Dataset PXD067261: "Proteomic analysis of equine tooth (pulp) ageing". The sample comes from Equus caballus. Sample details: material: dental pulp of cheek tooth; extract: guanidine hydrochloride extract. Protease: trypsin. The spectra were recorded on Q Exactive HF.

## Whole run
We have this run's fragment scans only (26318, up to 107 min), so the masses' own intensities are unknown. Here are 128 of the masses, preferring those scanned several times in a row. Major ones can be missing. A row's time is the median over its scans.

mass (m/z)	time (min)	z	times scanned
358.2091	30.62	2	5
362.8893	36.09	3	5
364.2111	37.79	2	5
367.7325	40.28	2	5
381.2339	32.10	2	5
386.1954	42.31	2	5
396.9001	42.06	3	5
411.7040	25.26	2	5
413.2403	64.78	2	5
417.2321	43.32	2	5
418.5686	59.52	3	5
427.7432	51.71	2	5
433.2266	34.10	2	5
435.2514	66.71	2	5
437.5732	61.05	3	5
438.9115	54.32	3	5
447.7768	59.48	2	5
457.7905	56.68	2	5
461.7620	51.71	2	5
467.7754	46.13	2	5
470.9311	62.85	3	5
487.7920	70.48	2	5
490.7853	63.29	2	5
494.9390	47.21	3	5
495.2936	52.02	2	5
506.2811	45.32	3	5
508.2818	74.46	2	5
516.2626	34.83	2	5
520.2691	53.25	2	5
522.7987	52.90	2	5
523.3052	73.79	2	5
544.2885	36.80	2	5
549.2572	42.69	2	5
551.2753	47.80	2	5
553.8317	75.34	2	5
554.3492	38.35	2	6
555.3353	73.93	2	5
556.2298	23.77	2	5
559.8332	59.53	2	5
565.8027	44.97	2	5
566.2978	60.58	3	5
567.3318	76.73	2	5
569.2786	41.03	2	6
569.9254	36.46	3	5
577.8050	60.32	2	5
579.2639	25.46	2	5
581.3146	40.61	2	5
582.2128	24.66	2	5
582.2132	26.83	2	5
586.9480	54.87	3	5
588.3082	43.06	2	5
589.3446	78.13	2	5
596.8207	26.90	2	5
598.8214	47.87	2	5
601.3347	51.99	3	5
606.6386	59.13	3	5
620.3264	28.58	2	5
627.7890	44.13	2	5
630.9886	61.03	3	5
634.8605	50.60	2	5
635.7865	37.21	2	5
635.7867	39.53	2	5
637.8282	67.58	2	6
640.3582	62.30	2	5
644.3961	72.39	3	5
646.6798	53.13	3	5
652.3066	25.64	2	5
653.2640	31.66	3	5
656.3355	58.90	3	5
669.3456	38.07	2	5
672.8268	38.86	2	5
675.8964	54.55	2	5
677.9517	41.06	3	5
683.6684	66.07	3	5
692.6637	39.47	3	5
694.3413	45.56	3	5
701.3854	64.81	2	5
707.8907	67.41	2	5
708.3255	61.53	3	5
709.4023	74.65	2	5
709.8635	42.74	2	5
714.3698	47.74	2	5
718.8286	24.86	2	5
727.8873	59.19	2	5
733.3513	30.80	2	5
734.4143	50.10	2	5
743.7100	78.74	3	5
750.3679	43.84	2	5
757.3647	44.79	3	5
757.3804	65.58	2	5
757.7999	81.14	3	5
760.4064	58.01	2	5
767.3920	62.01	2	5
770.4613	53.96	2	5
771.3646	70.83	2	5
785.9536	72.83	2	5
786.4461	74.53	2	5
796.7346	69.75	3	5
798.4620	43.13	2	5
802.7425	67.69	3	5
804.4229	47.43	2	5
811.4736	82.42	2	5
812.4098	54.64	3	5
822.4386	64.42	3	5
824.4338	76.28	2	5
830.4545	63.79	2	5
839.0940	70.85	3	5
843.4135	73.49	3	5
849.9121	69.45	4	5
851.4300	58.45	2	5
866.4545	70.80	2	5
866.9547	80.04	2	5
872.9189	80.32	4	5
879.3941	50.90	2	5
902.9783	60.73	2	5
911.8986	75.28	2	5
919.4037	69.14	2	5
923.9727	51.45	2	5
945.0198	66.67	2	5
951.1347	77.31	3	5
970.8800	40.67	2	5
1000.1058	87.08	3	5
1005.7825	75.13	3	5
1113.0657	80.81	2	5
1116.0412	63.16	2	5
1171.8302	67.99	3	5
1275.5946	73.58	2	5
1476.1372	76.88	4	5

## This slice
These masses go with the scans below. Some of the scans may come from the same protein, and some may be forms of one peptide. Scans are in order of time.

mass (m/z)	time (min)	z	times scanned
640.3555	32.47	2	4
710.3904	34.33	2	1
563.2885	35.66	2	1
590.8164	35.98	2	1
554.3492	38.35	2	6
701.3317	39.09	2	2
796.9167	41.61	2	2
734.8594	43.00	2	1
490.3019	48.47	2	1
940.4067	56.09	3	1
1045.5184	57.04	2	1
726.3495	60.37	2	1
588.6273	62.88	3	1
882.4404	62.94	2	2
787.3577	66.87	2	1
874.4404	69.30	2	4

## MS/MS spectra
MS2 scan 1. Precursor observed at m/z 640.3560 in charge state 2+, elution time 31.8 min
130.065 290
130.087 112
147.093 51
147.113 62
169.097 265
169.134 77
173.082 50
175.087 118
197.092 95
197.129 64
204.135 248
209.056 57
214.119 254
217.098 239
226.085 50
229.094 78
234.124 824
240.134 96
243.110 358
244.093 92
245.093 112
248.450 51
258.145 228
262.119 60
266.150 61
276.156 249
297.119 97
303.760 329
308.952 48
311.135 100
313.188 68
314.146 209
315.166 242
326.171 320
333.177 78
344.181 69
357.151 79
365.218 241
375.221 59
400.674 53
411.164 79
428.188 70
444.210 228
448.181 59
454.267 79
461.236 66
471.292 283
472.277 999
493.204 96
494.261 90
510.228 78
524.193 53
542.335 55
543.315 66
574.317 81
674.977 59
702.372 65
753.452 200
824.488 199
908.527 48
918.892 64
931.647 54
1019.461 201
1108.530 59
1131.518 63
First choice: VNNQALPAPVQ[+0.9840]K (very strong, 99%)
Peak labels:
mz,ion
147.11,y(1)
276.16,y(2)
375.22,y(3)
472.28,y(4)
543.32,y(5)
753.45,y(7)
824.49,y(8)
214.12,b(2)
130.09,y(1)-NH3
258.15,y(2)-H2O
454.27,y(4)-H2O
197.09,b(2)-NH3
311.14,b(3)-NH3
510.23,b(5)-NH3
266.15,PAP internal
313.19,QAL internal
314.15,NQA internal
326.17,PVQ[+0.9840] internal
357.15,NNQ internal
365.22,PAPV internal
428.19,NNQA internal
494.26,PAPVQ[+0.9840] internal

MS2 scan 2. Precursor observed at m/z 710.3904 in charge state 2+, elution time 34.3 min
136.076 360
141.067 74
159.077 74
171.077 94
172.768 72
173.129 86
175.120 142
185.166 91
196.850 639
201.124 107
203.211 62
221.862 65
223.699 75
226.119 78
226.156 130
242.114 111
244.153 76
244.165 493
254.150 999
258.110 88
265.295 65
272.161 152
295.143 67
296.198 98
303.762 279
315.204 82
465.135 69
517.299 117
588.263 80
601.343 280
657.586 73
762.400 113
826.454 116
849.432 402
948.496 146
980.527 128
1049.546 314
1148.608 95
First choice: GTLVTVSSASTTAPK (very strong, 99%)
Peak labels:
mz,ion
244.17,y(2)
315.20,y(3)
517.30,y(5)
762.40,y(8)
849.43,y(9)
948.50,y(10)
1049.55,y(11)
1148.61,y(12)
159.08,b(2)
272.16,b(3)
226.16,y(2)-H2O
141.07,b(2)-H2O
254.15,b(3)-H2O
173.13,VT-CO internal
201.12,VT internal

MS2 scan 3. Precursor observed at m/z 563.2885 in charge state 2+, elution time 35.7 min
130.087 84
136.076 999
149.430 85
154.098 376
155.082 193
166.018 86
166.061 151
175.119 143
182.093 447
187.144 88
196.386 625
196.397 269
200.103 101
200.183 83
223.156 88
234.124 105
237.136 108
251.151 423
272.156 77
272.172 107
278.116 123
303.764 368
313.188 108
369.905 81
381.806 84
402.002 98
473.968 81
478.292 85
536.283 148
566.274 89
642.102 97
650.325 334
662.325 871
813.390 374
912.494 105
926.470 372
First choice: AQLTGGNPDPR (strong, 90%)
Peak labels:
mz,ion
175.12,y(1)
272.17,y(2)
813.39,y(8)
926.47,y(9)
200.10,b(2)
313.19,b(3)
182.09,b(2)-H2O

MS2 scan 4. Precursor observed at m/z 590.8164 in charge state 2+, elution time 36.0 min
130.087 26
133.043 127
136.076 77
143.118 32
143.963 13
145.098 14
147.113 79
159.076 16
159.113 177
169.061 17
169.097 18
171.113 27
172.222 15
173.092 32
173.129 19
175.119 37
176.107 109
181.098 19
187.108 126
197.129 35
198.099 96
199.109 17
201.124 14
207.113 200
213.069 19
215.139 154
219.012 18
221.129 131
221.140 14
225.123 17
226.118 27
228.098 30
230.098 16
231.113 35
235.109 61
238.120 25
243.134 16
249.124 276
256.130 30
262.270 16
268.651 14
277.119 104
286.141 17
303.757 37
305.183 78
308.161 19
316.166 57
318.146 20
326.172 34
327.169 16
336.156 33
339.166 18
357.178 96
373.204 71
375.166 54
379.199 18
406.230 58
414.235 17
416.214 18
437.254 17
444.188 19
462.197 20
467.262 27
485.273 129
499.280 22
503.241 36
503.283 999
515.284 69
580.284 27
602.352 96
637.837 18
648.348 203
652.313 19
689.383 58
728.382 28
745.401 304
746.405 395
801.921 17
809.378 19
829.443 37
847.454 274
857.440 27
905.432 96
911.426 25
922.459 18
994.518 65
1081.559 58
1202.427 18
First choice: VSFTGSVPTGTK (very strong, 99%)
Peak labels:
mz,ion
147.11,y(1)
305.18,y(3)
406.23,y(4)
503.28,y(5)
602.35,y(6)
689.38,y(7)
746.41,y(8)
847.45,y(9)
994.52,y(10)
1081.56,y(11)
187.11,b(2)
130.09,y(1)-NH3
485.27,y(5)-H2O
829.44,y(9)-H2O
169.10,b(2)-H2O
316.17,b(3)-H2O
159.11,a(2)
159.08,TG internal
171.11,PT-CO internal
181.10,PT-H2O internal
197.13,VP internal
199.11,PT internal
207.11,SF-CO internal
221.13,FT-CO internal
231.11,FT-H2O internal
235.11,SF internal
238.12,PTG-H2O internal
249.12,FT internal
256.13,PTG internal
318.15,SFT-H2O internal
336.16,SFT internal
357.18,PTGT internal

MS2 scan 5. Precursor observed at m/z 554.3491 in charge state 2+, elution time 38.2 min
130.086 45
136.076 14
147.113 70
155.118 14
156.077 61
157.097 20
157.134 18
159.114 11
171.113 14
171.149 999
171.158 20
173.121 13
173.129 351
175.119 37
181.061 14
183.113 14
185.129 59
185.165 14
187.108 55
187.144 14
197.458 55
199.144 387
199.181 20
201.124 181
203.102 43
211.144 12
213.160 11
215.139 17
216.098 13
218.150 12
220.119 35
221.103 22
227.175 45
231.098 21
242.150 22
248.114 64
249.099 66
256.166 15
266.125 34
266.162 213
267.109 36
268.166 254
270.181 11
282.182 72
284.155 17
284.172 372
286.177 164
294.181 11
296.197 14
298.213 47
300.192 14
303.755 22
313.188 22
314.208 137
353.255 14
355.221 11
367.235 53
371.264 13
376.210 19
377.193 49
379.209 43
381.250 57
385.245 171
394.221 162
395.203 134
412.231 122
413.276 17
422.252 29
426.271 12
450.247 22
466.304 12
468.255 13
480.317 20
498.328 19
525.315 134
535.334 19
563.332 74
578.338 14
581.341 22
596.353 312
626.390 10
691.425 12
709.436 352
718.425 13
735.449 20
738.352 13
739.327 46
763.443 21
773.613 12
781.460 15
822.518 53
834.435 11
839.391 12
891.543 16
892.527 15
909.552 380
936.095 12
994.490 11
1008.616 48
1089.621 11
First choice: VVSILAIQHK (very strong, 99%)
Peak labels:
mz,ion
147.11,y(1)
284.17,y(2)
412.23,y(3)
525.32,y(4)
596.35,y(5)
709.44,y(6)
355.22,y(6)(2+)
822.52,y(7)
909.55,y(8)
1008.62,y(9)
199.14,b(2)
286.18,b(3)
130.09,y(1)-NH3
266.16,y(2)-H2O
394.22,y(3)-H2O
395.20,y(3)-NH3
891.54,y(8)-H2O
892.53,y(8)-NH3
268.17,b(3)-H2O
381.25,b(4)-H2O
171.15,a(2)
157.13,LA-CO internal
159.11,VS-CO internal
173.13,SI-CO internal
183.11,SI-H2O internal
185.13,LA internal
187.11,VS internal
199.18,IL-CO internal
201.12,SI internal
227.18,IL internal
242.15,IQ internal
266.13,QH internal
282.18,VSI-H2O internal
296.20,SIL-H2O internal
298.21,ILA internal
300.19,VSI internal
313.19,AIQ internal
314.21,SIL internal
379.21,IQH internal
385.25,SILA internal
413.28,VSIL internal
426.27,LAIQ internal
450.25,AIQH internal

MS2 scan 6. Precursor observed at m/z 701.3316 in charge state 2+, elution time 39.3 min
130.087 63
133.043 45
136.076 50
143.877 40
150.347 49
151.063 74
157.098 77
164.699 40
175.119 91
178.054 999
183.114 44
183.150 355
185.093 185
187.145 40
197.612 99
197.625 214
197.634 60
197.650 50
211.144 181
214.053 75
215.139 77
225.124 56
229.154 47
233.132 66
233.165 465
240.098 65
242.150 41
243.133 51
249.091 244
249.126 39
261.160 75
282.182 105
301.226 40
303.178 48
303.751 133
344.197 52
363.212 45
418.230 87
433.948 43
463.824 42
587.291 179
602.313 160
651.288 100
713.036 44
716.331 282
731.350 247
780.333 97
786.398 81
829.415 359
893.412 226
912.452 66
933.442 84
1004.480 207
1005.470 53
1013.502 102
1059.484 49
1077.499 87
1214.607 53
First choice: LFTM[+15.9949]LENSQM[+15.9949]R (very strong, 99%)
Peak labels:
mz,ion
175.12,y(1)
651.29,y(5)
780.33,y(6)
893.41,y(7)
261.16,b(2)
587.29,y(5)-CH4SO
716.33,y(6)-CH4SO
829.42,y(7)-CH4SO
1077.50,y(9)-CH4SO
344.20,b(3)-H2O
233.17,a(2)

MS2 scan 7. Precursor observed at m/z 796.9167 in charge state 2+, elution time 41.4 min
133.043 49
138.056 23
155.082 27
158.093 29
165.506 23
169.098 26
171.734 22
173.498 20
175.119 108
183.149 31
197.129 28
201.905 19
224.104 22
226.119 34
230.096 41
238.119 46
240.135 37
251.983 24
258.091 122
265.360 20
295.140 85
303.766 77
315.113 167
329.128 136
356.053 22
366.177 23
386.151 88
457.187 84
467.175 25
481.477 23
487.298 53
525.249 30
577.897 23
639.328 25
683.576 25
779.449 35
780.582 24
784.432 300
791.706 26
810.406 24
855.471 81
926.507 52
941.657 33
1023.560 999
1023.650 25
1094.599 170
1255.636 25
First choice: LAGPC[+57.0215]APAAPAEAGLAR (strong, 90%)
Peak labels:
mz,ion
175.12,y(1)
487.30,y(5)
784.43,y(8)
855.47,y(9)
926.51,y(10)
1023.56,y(11)
1094.60,y(12)
158.09,y(1)-NH3
155.08,GP internal
169.10,AP internal
226.12,AGP internal
230.10,PC[+57.0215]-CO internal
240.14,APA internal
258.09,PC[+57.0215] internal
315.11,GPC[+57.0215] internal
329.13,PC[+57.0215]A internal
386.15,AGPC[+57.0215] internal
133.04,immonium C(cam)

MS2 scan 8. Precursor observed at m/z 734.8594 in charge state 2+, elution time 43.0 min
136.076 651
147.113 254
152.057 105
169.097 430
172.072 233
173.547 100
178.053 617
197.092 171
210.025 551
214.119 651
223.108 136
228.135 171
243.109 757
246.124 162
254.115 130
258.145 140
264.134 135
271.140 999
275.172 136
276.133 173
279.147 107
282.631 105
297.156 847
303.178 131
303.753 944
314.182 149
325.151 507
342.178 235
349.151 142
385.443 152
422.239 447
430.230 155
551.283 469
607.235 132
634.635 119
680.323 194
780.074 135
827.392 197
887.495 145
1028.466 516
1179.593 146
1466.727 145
First choice: VNGAVSNFEEFQK (very strong, 99%)
Peak labels:
mz,ion
147.11,y(1)
275.17,y(2)
422.24,y(3)
551.28,y(4)
680.32,y(5)
827.39,y(6)
1028.47,y(8)
214.12,b(2)
271.14,b(3)
342.18,b(4)
258.15,y(2)-NH3
197.09,b(2)-NH3
254.12,b(3)-NH3
325.15,b(4)-NH3
314.18,a(4)
228.14,GAV internal
243.11,NGA internal
349.15,SNF internal

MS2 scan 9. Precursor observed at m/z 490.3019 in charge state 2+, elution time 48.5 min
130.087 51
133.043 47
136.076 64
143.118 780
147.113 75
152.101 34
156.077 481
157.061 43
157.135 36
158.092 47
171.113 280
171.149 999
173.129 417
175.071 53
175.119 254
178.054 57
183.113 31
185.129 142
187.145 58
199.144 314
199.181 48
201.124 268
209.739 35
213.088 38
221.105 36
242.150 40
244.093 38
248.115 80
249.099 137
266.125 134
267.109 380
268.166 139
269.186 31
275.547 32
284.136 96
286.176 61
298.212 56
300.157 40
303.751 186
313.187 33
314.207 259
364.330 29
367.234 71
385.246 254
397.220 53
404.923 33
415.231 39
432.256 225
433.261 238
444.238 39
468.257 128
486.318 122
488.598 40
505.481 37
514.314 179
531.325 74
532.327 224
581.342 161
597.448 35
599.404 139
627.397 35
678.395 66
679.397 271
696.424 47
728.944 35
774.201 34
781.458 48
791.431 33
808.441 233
Against scan 5, the neutral mass is about 128.09 Da lighter. The peaks in common include scan 5's b(2) and b(3). Moved by the same mass: scan 5's y(2) to 156.08 (y(1) here), y(3) to 284.14 (y(2) here), y(4) to 397.22 (y(3) here), y(5) to 468.26 (y(4) here), y(6) to 581.34 (y(5) here).
First choice: VVSILAIQH (very strong, 99%)
Peak labels:
mz,ion
156.08,y(1)
284.14,y(2)
397.22,y(3)
468.26,y(4)
581.34,y(5)
781.46,y(7)
199.14,b(2)
286.18,b(3)
266.13,y(2)-H2O
267.11,y(2)-NH3
432.26,y(8)-NH3(2+)
268.17,b(3)-H2O
171.15,a(2)
298.21,ILA internal
313.19,AIQ internal
314.21,SIL internal
385.25,SILA internal

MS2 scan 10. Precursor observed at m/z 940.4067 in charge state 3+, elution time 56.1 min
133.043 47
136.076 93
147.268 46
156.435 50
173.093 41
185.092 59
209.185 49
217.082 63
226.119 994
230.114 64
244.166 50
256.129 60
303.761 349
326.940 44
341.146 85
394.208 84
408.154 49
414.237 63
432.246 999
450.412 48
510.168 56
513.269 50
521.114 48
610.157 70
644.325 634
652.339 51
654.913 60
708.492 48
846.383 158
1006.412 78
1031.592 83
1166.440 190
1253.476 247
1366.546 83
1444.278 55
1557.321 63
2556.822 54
First choice: [+42.0106]-ADPQPASSGLTDEAALSC[+57.0215]C[+57.0215]SDPDPSTK (strong, 90%)
Peak labels:
mz,ion
432.25,y(4)
644.33,y(6)
846.38,y(8)
1006.41,y(9)
1166.44,y(10)
1253.48,y(11)
1366.55,y(12)
414.24,y(4)-H2O
185.09,PS internal
217.08,TD internal
226.12,PQ internal
256.13,PAS internal
341.15,DPQ internal
394.21,PQPA internal
513.27,PASSGL internal
133.04,immonium C(cam)

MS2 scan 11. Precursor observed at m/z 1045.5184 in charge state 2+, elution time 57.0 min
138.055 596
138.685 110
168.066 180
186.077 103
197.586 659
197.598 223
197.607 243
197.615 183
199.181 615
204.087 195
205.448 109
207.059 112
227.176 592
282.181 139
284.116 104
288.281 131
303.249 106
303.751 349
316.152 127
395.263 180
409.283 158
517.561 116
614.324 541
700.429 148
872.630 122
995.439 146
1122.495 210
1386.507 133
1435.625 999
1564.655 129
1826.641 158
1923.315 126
First choice: ILLSVEPTDQGC[+57.0215]YPLNDR (strong, 90%)
Peak labels:
mz,ion
614.32,y(5)
1122.50,y(9)
1435.63,y(12)
1564.66,y(13)
227.18,b(2)
409.28,b(4)-H2O
199.18,a(2)
316.15,SVE internal

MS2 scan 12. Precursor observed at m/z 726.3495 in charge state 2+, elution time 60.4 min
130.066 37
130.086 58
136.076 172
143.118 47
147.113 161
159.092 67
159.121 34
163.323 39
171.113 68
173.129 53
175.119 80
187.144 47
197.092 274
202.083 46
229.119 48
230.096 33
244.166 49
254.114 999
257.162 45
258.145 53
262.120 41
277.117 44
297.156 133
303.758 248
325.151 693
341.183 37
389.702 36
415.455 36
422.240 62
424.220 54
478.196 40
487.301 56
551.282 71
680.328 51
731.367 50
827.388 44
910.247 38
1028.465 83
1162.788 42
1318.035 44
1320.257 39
First choice: VN[-17.0265]GAVSNFEEFQK (weak, 40%); or another sequence or form (weak, 60%)
Peak labels:
mz,ion
147.11,y(1)
422.24,y(3)
551.28,y(4)
680.33,y(5)
827.39,y(6)
1028.47,y(8)
197.09,b(2)
254.11,b(3)
325.15,b(4)
424.22,b(5)
130.09,y(1)-NH3
257.16,y(2)-H2O
258.15,y(2)-NH3
297.16,a(4)
143.12,AV-CO internal
171.11,AV internal
202.08,SN internal
262.12,NF internal
277.12,FE internal
478.20,SNFE internal

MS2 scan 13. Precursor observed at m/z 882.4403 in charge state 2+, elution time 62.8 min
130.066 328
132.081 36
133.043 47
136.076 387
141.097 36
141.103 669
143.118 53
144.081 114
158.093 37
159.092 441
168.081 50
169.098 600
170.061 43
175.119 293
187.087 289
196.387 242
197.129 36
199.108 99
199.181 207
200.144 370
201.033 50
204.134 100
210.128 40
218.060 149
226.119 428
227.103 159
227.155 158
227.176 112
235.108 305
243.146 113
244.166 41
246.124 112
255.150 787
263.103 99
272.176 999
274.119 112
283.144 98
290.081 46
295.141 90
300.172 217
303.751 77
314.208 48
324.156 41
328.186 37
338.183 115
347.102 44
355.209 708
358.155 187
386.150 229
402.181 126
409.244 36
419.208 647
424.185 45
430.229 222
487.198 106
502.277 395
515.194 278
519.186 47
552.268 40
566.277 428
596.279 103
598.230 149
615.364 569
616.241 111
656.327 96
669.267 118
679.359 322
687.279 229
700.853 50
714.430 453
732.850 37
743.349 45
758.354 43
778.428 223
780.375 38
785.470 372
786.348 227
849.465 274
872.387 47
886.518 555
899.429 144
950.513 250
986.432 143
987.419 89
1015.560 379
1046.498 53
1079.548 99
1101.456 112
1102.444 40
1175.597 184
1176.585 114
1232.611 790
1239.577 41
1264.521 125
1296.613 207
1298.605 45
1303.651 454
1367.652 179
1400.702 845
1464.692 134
First choice: WLPAGC[+57.0215]ETAVLFPM[+15.9949]R (very strong, 99%)
Peak labels:
mz,ion
175.12,y(1)
419.21,y(3)
566.28,y(4)
679.36,y(5)
778.43,y(6)
849.47,y(7)
950.51,y(8)
1079.55,y(9)
1239.58,y(10)
1296.61,y(11)
1367.65,y(12)
1464.69,y(13)
732.85,y(13)(2+)
300.17,b(2)
986.43,b(9)
158.09,y(1)-NH3
355.21,y(3)-CH4SO
402.18,y(3)-NH3
502.28,y(4)-CH4SO
615.36,y(5)-CH4SO
714.43,y(6)-CH4SO
785.47,y(7)-CH4SO
886.52,y(8)-CH4SO
1015.56,y(9)-CH4SO
1232.61,y(11)-CH4SO
1303.65,y(12)-CH4SO
1400.70,y(13)-CH4SO
700.85,y(13)-CH4SO(2+)
780.38,y(14)-H2O(2+)
272.18,a(2)
226.12,PAG internal
347.10,GC[+57.0215]E internal
386.15,PAGC[+57.0215] internal
515.19,PAGC[+57.0215]E internal
616.24,PAGC[+57.0215]ET internal
133.04,immonium C(cam)
159.09,immonium W

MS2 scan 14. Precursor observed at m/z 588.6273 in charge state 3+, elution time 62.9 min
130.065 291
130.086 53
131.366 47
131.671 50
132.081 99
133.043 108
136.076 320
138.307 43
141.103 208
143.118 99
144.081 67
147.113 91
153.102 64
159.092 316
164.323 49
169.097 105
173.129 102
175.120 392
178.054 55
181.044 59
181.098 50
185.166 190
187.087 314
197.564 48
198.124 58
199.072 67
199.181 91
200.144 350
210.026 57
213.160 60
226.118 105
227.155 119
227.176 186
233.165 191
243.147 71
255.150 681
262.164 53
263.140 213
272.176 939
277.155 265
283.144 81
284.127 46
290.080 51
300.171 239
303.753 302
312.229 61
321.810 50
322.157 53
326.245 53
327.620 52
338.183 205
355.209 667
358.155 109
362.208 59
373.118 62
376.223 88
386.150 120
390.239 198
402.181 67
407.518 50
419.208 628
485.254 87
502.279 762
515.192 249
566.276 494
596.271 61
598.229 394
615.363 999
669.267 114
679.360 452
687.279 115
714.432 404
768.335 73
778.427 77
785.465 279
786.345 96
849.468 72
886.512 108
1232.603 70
Same neutral mass as scan 13, in a different charge state and at about the same time. The peaks in common include that scan's b(2), y(1), y(3), y(4), y(5), y(6) and y(7).
First choice: WLPAGC[+57.0215]ETAVLFPM[+15.9949]R (very strong, 99%)
Peak labels:
mz,ion
175.12,y(1)
322.16,y(2)
419.21,y(3)
566.28,y(4)
679.36,y(5)
778.43,y(6)
849.47,y(7)
300.17,b(2)
355.21,y(3)-CH4SO
402.18,y(3)-NH3
502.28,y(4)-CH4SO
615.36,y(5)-CH4SO
714.43,y(6)-CH4SO
785.47,y(7)-CH4SO
886.51,y(8)-CH4SO
1232.60,y(11)-CH4SO
272.18,a(2)
226.12,PAG internal
386.15,PAGC[+57.0215] internal
515.19,PAGC[+57.0215]E internal
133.04,immonium C(cam)
159.09,immonium W

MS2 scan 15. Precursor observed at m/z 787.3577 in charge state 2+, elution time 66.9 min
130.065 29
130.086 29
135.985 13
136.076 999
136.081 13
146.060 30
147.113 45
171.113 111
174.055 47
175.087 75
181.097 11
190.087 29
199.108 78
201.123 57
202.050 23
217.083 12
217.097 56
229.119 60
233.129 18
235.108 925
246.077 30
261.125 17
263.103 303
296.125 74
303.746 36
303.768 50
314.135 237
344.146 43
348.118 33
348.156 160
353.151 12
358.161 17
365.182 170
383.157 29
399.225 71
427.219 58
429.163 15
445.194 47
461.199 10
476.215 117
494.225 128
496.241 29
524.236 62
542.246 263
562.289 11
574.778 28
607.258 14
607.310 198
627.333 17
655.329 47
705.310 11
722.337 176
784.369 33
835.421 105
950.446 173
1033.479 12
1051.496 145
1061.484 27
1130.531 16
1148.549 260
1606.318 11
First choice: DFYPTDIDIEW[+31.9898]K (strong, 90%)
Peak labels:
mz,ion
147.11,y(1)
365.18,y(2)
494.23,y(3)
607.31,y(4)
722.34,y(5)
835.42,y(6)
950.45,y(7)
1051.50,y(8)
1148.55,y(9)
574.78,y(9)(2+)
263.10,b(2)
130.09,y(1)-NH3
348.16,y(2)-NH3
476.22,y(3)-H2O
705.31,y(5)-NH3
1033.48,y(8)-H2O
1130.53,y(9)-H2O
235.11,a(2)
171.11,PT-CO internal
181.10,PT-H2O internal
199.11,PT internal
201.12,DI-CO internal
217.08,TD internal
229.12,DI internal
233.13,YP-CO internal
261.13,YP internal
296.13,PTD-H2O internal
314.14,PTD internal
344.15,DID internal
348.12,EW[+31.9898] internal
358.16,DIE internal
427.22,PTDI internal
445.19,TDID internal
542.25,PTDID internal
655.33,PTDIDI internal
136.08,immonium Y

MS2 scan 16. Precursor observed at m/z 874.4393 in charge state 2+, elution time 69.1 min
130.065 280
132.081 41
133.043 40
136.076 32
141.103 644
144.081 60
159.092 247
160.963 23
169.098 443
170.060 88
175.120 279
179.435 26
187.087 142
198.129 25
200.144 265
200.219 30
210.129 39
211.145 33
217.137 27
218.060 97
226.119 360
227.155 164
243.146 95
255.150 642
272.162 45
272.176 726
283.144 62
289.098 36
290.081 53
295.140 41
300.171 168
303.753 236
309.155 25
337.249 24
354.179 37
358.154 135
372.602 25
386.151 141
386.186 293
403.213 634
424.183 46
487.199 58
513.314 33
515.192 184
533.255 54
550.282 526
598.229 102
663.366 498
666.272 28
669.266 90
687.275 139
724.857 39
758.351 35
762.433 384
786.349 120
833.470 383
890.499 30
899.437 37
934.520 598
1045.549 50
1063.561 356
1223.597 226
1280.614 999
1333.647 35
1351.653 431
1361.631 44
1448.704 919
Compared with scan 14, the neutral mass is about 16.00 Da lighter. The peaks in common include that scan's b(2) and y(1). Shifted by that mass: that scan's y(3) to 403.21, y(4) to 550.28, y(5) to 663.37, y(6) to 762.43, y(7) to 833.47.
First choice: WLPAGC[+57.0215]ETAVLFPMR (very strong, 99%)
Peak labels:
mz,ion
175.12,y(1)
403.21,y(3)
550.28,y(4)
663.37,y(5)
762.43,y(6)
833.47,y(7)
934.52,y(8)
1063.56,y(9)
1223.60,y(10)
1280.61,y(11)
1351.65,y(12)
1448.70,y(13)
724.86,y(13)(2+)
300.17,b(2)
386.19,y(3)-NH3
533.26,y(4)-NH3
1045.55,y(9)-H2O
1333.65,y(12)-H2O
272.18,a(2)
141.10,PA-CO internal
169.10,PA internal
211.15,LP internal
218.06,GC[+57.0215] internal
226.12,PAG internal
272.16,TAV internal
289.10,AGC[+57.0215] internal
290.08,C[+57.0215]E internal
386.15,PAGC[+57.0215] internal
515.19,PAGC[+57.0215]E internal
133.04,immonium C(cam)
159.09,immonium W

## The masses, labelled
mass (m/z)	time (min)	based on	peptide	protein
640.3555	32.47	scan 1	VNNQALPAPVQ[+0.9840]K	a variant or close relative of IGHM
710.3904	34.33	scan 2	GTLVTVSSASTTAPK	IGHM
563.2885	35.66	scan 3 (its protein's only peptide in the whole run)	AQLTGGNPDPR	HTRA2 (rests on one peptide)
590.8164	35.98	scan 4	VSFTGSVPTGTK	4-trimethylaminobutyraldehyde dehydrogenase (A0A9L0S1T3)
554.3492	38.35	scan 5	VVSILAIQHK	IGHM
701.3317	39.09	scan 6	LFTM[+15.9949]LENSQM[+15.9949]R	PTX3
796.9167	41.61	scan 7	LAGPC[+57.0215]APAAPAEAGLAR	PTX3
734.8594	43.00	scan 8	VNGAVSNFEEFQK	PHEX
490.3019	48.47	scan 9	VVSILAIQH	IGHM
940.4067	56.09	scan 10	[+42.0106]-ADPQPASSGLTDEAALSC[+57.0215]C[+57.0215]SDPDPSTK	GLO1
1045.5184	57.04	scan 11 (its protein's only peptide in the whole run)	ILLSVEPTDQGC[+57.0215]YPLNDR	FBLIM1 (rests on one peptide)
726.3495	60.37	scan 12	VN[-17.0265]GAVSNFEEFQK (only a guess)	PHEX, if the peptide is right
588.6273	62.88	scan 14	WLPAGC[+57.0215]ETAVLFPM[+15.9949]R	PTX3
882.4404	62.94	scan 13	WLPAGC[+57.0215]ETAVLFPM[+15.9949]R	PTX3
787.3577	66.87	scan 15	DFYPTDIDIEW[+31.9898]K	IGHM
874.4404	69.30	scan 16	WLPAGC[+57.0215]ETAVLFPMR	PTX3

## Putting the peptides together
- Scans 1, 2, 5, 9 and 15: 5 peptides of Immunoglobulin heavy constant mu (IGHM, A0A5F5PLA4) or of its close relatives.
- Scans 6, 7, 13, 14 and 16: 3 peptides of Pentraxin-related protein PTX3 (PTX3, A0A9L0S9C2). These scans cover residues 59-69, 99-115 and 160-174 of its 367 residues.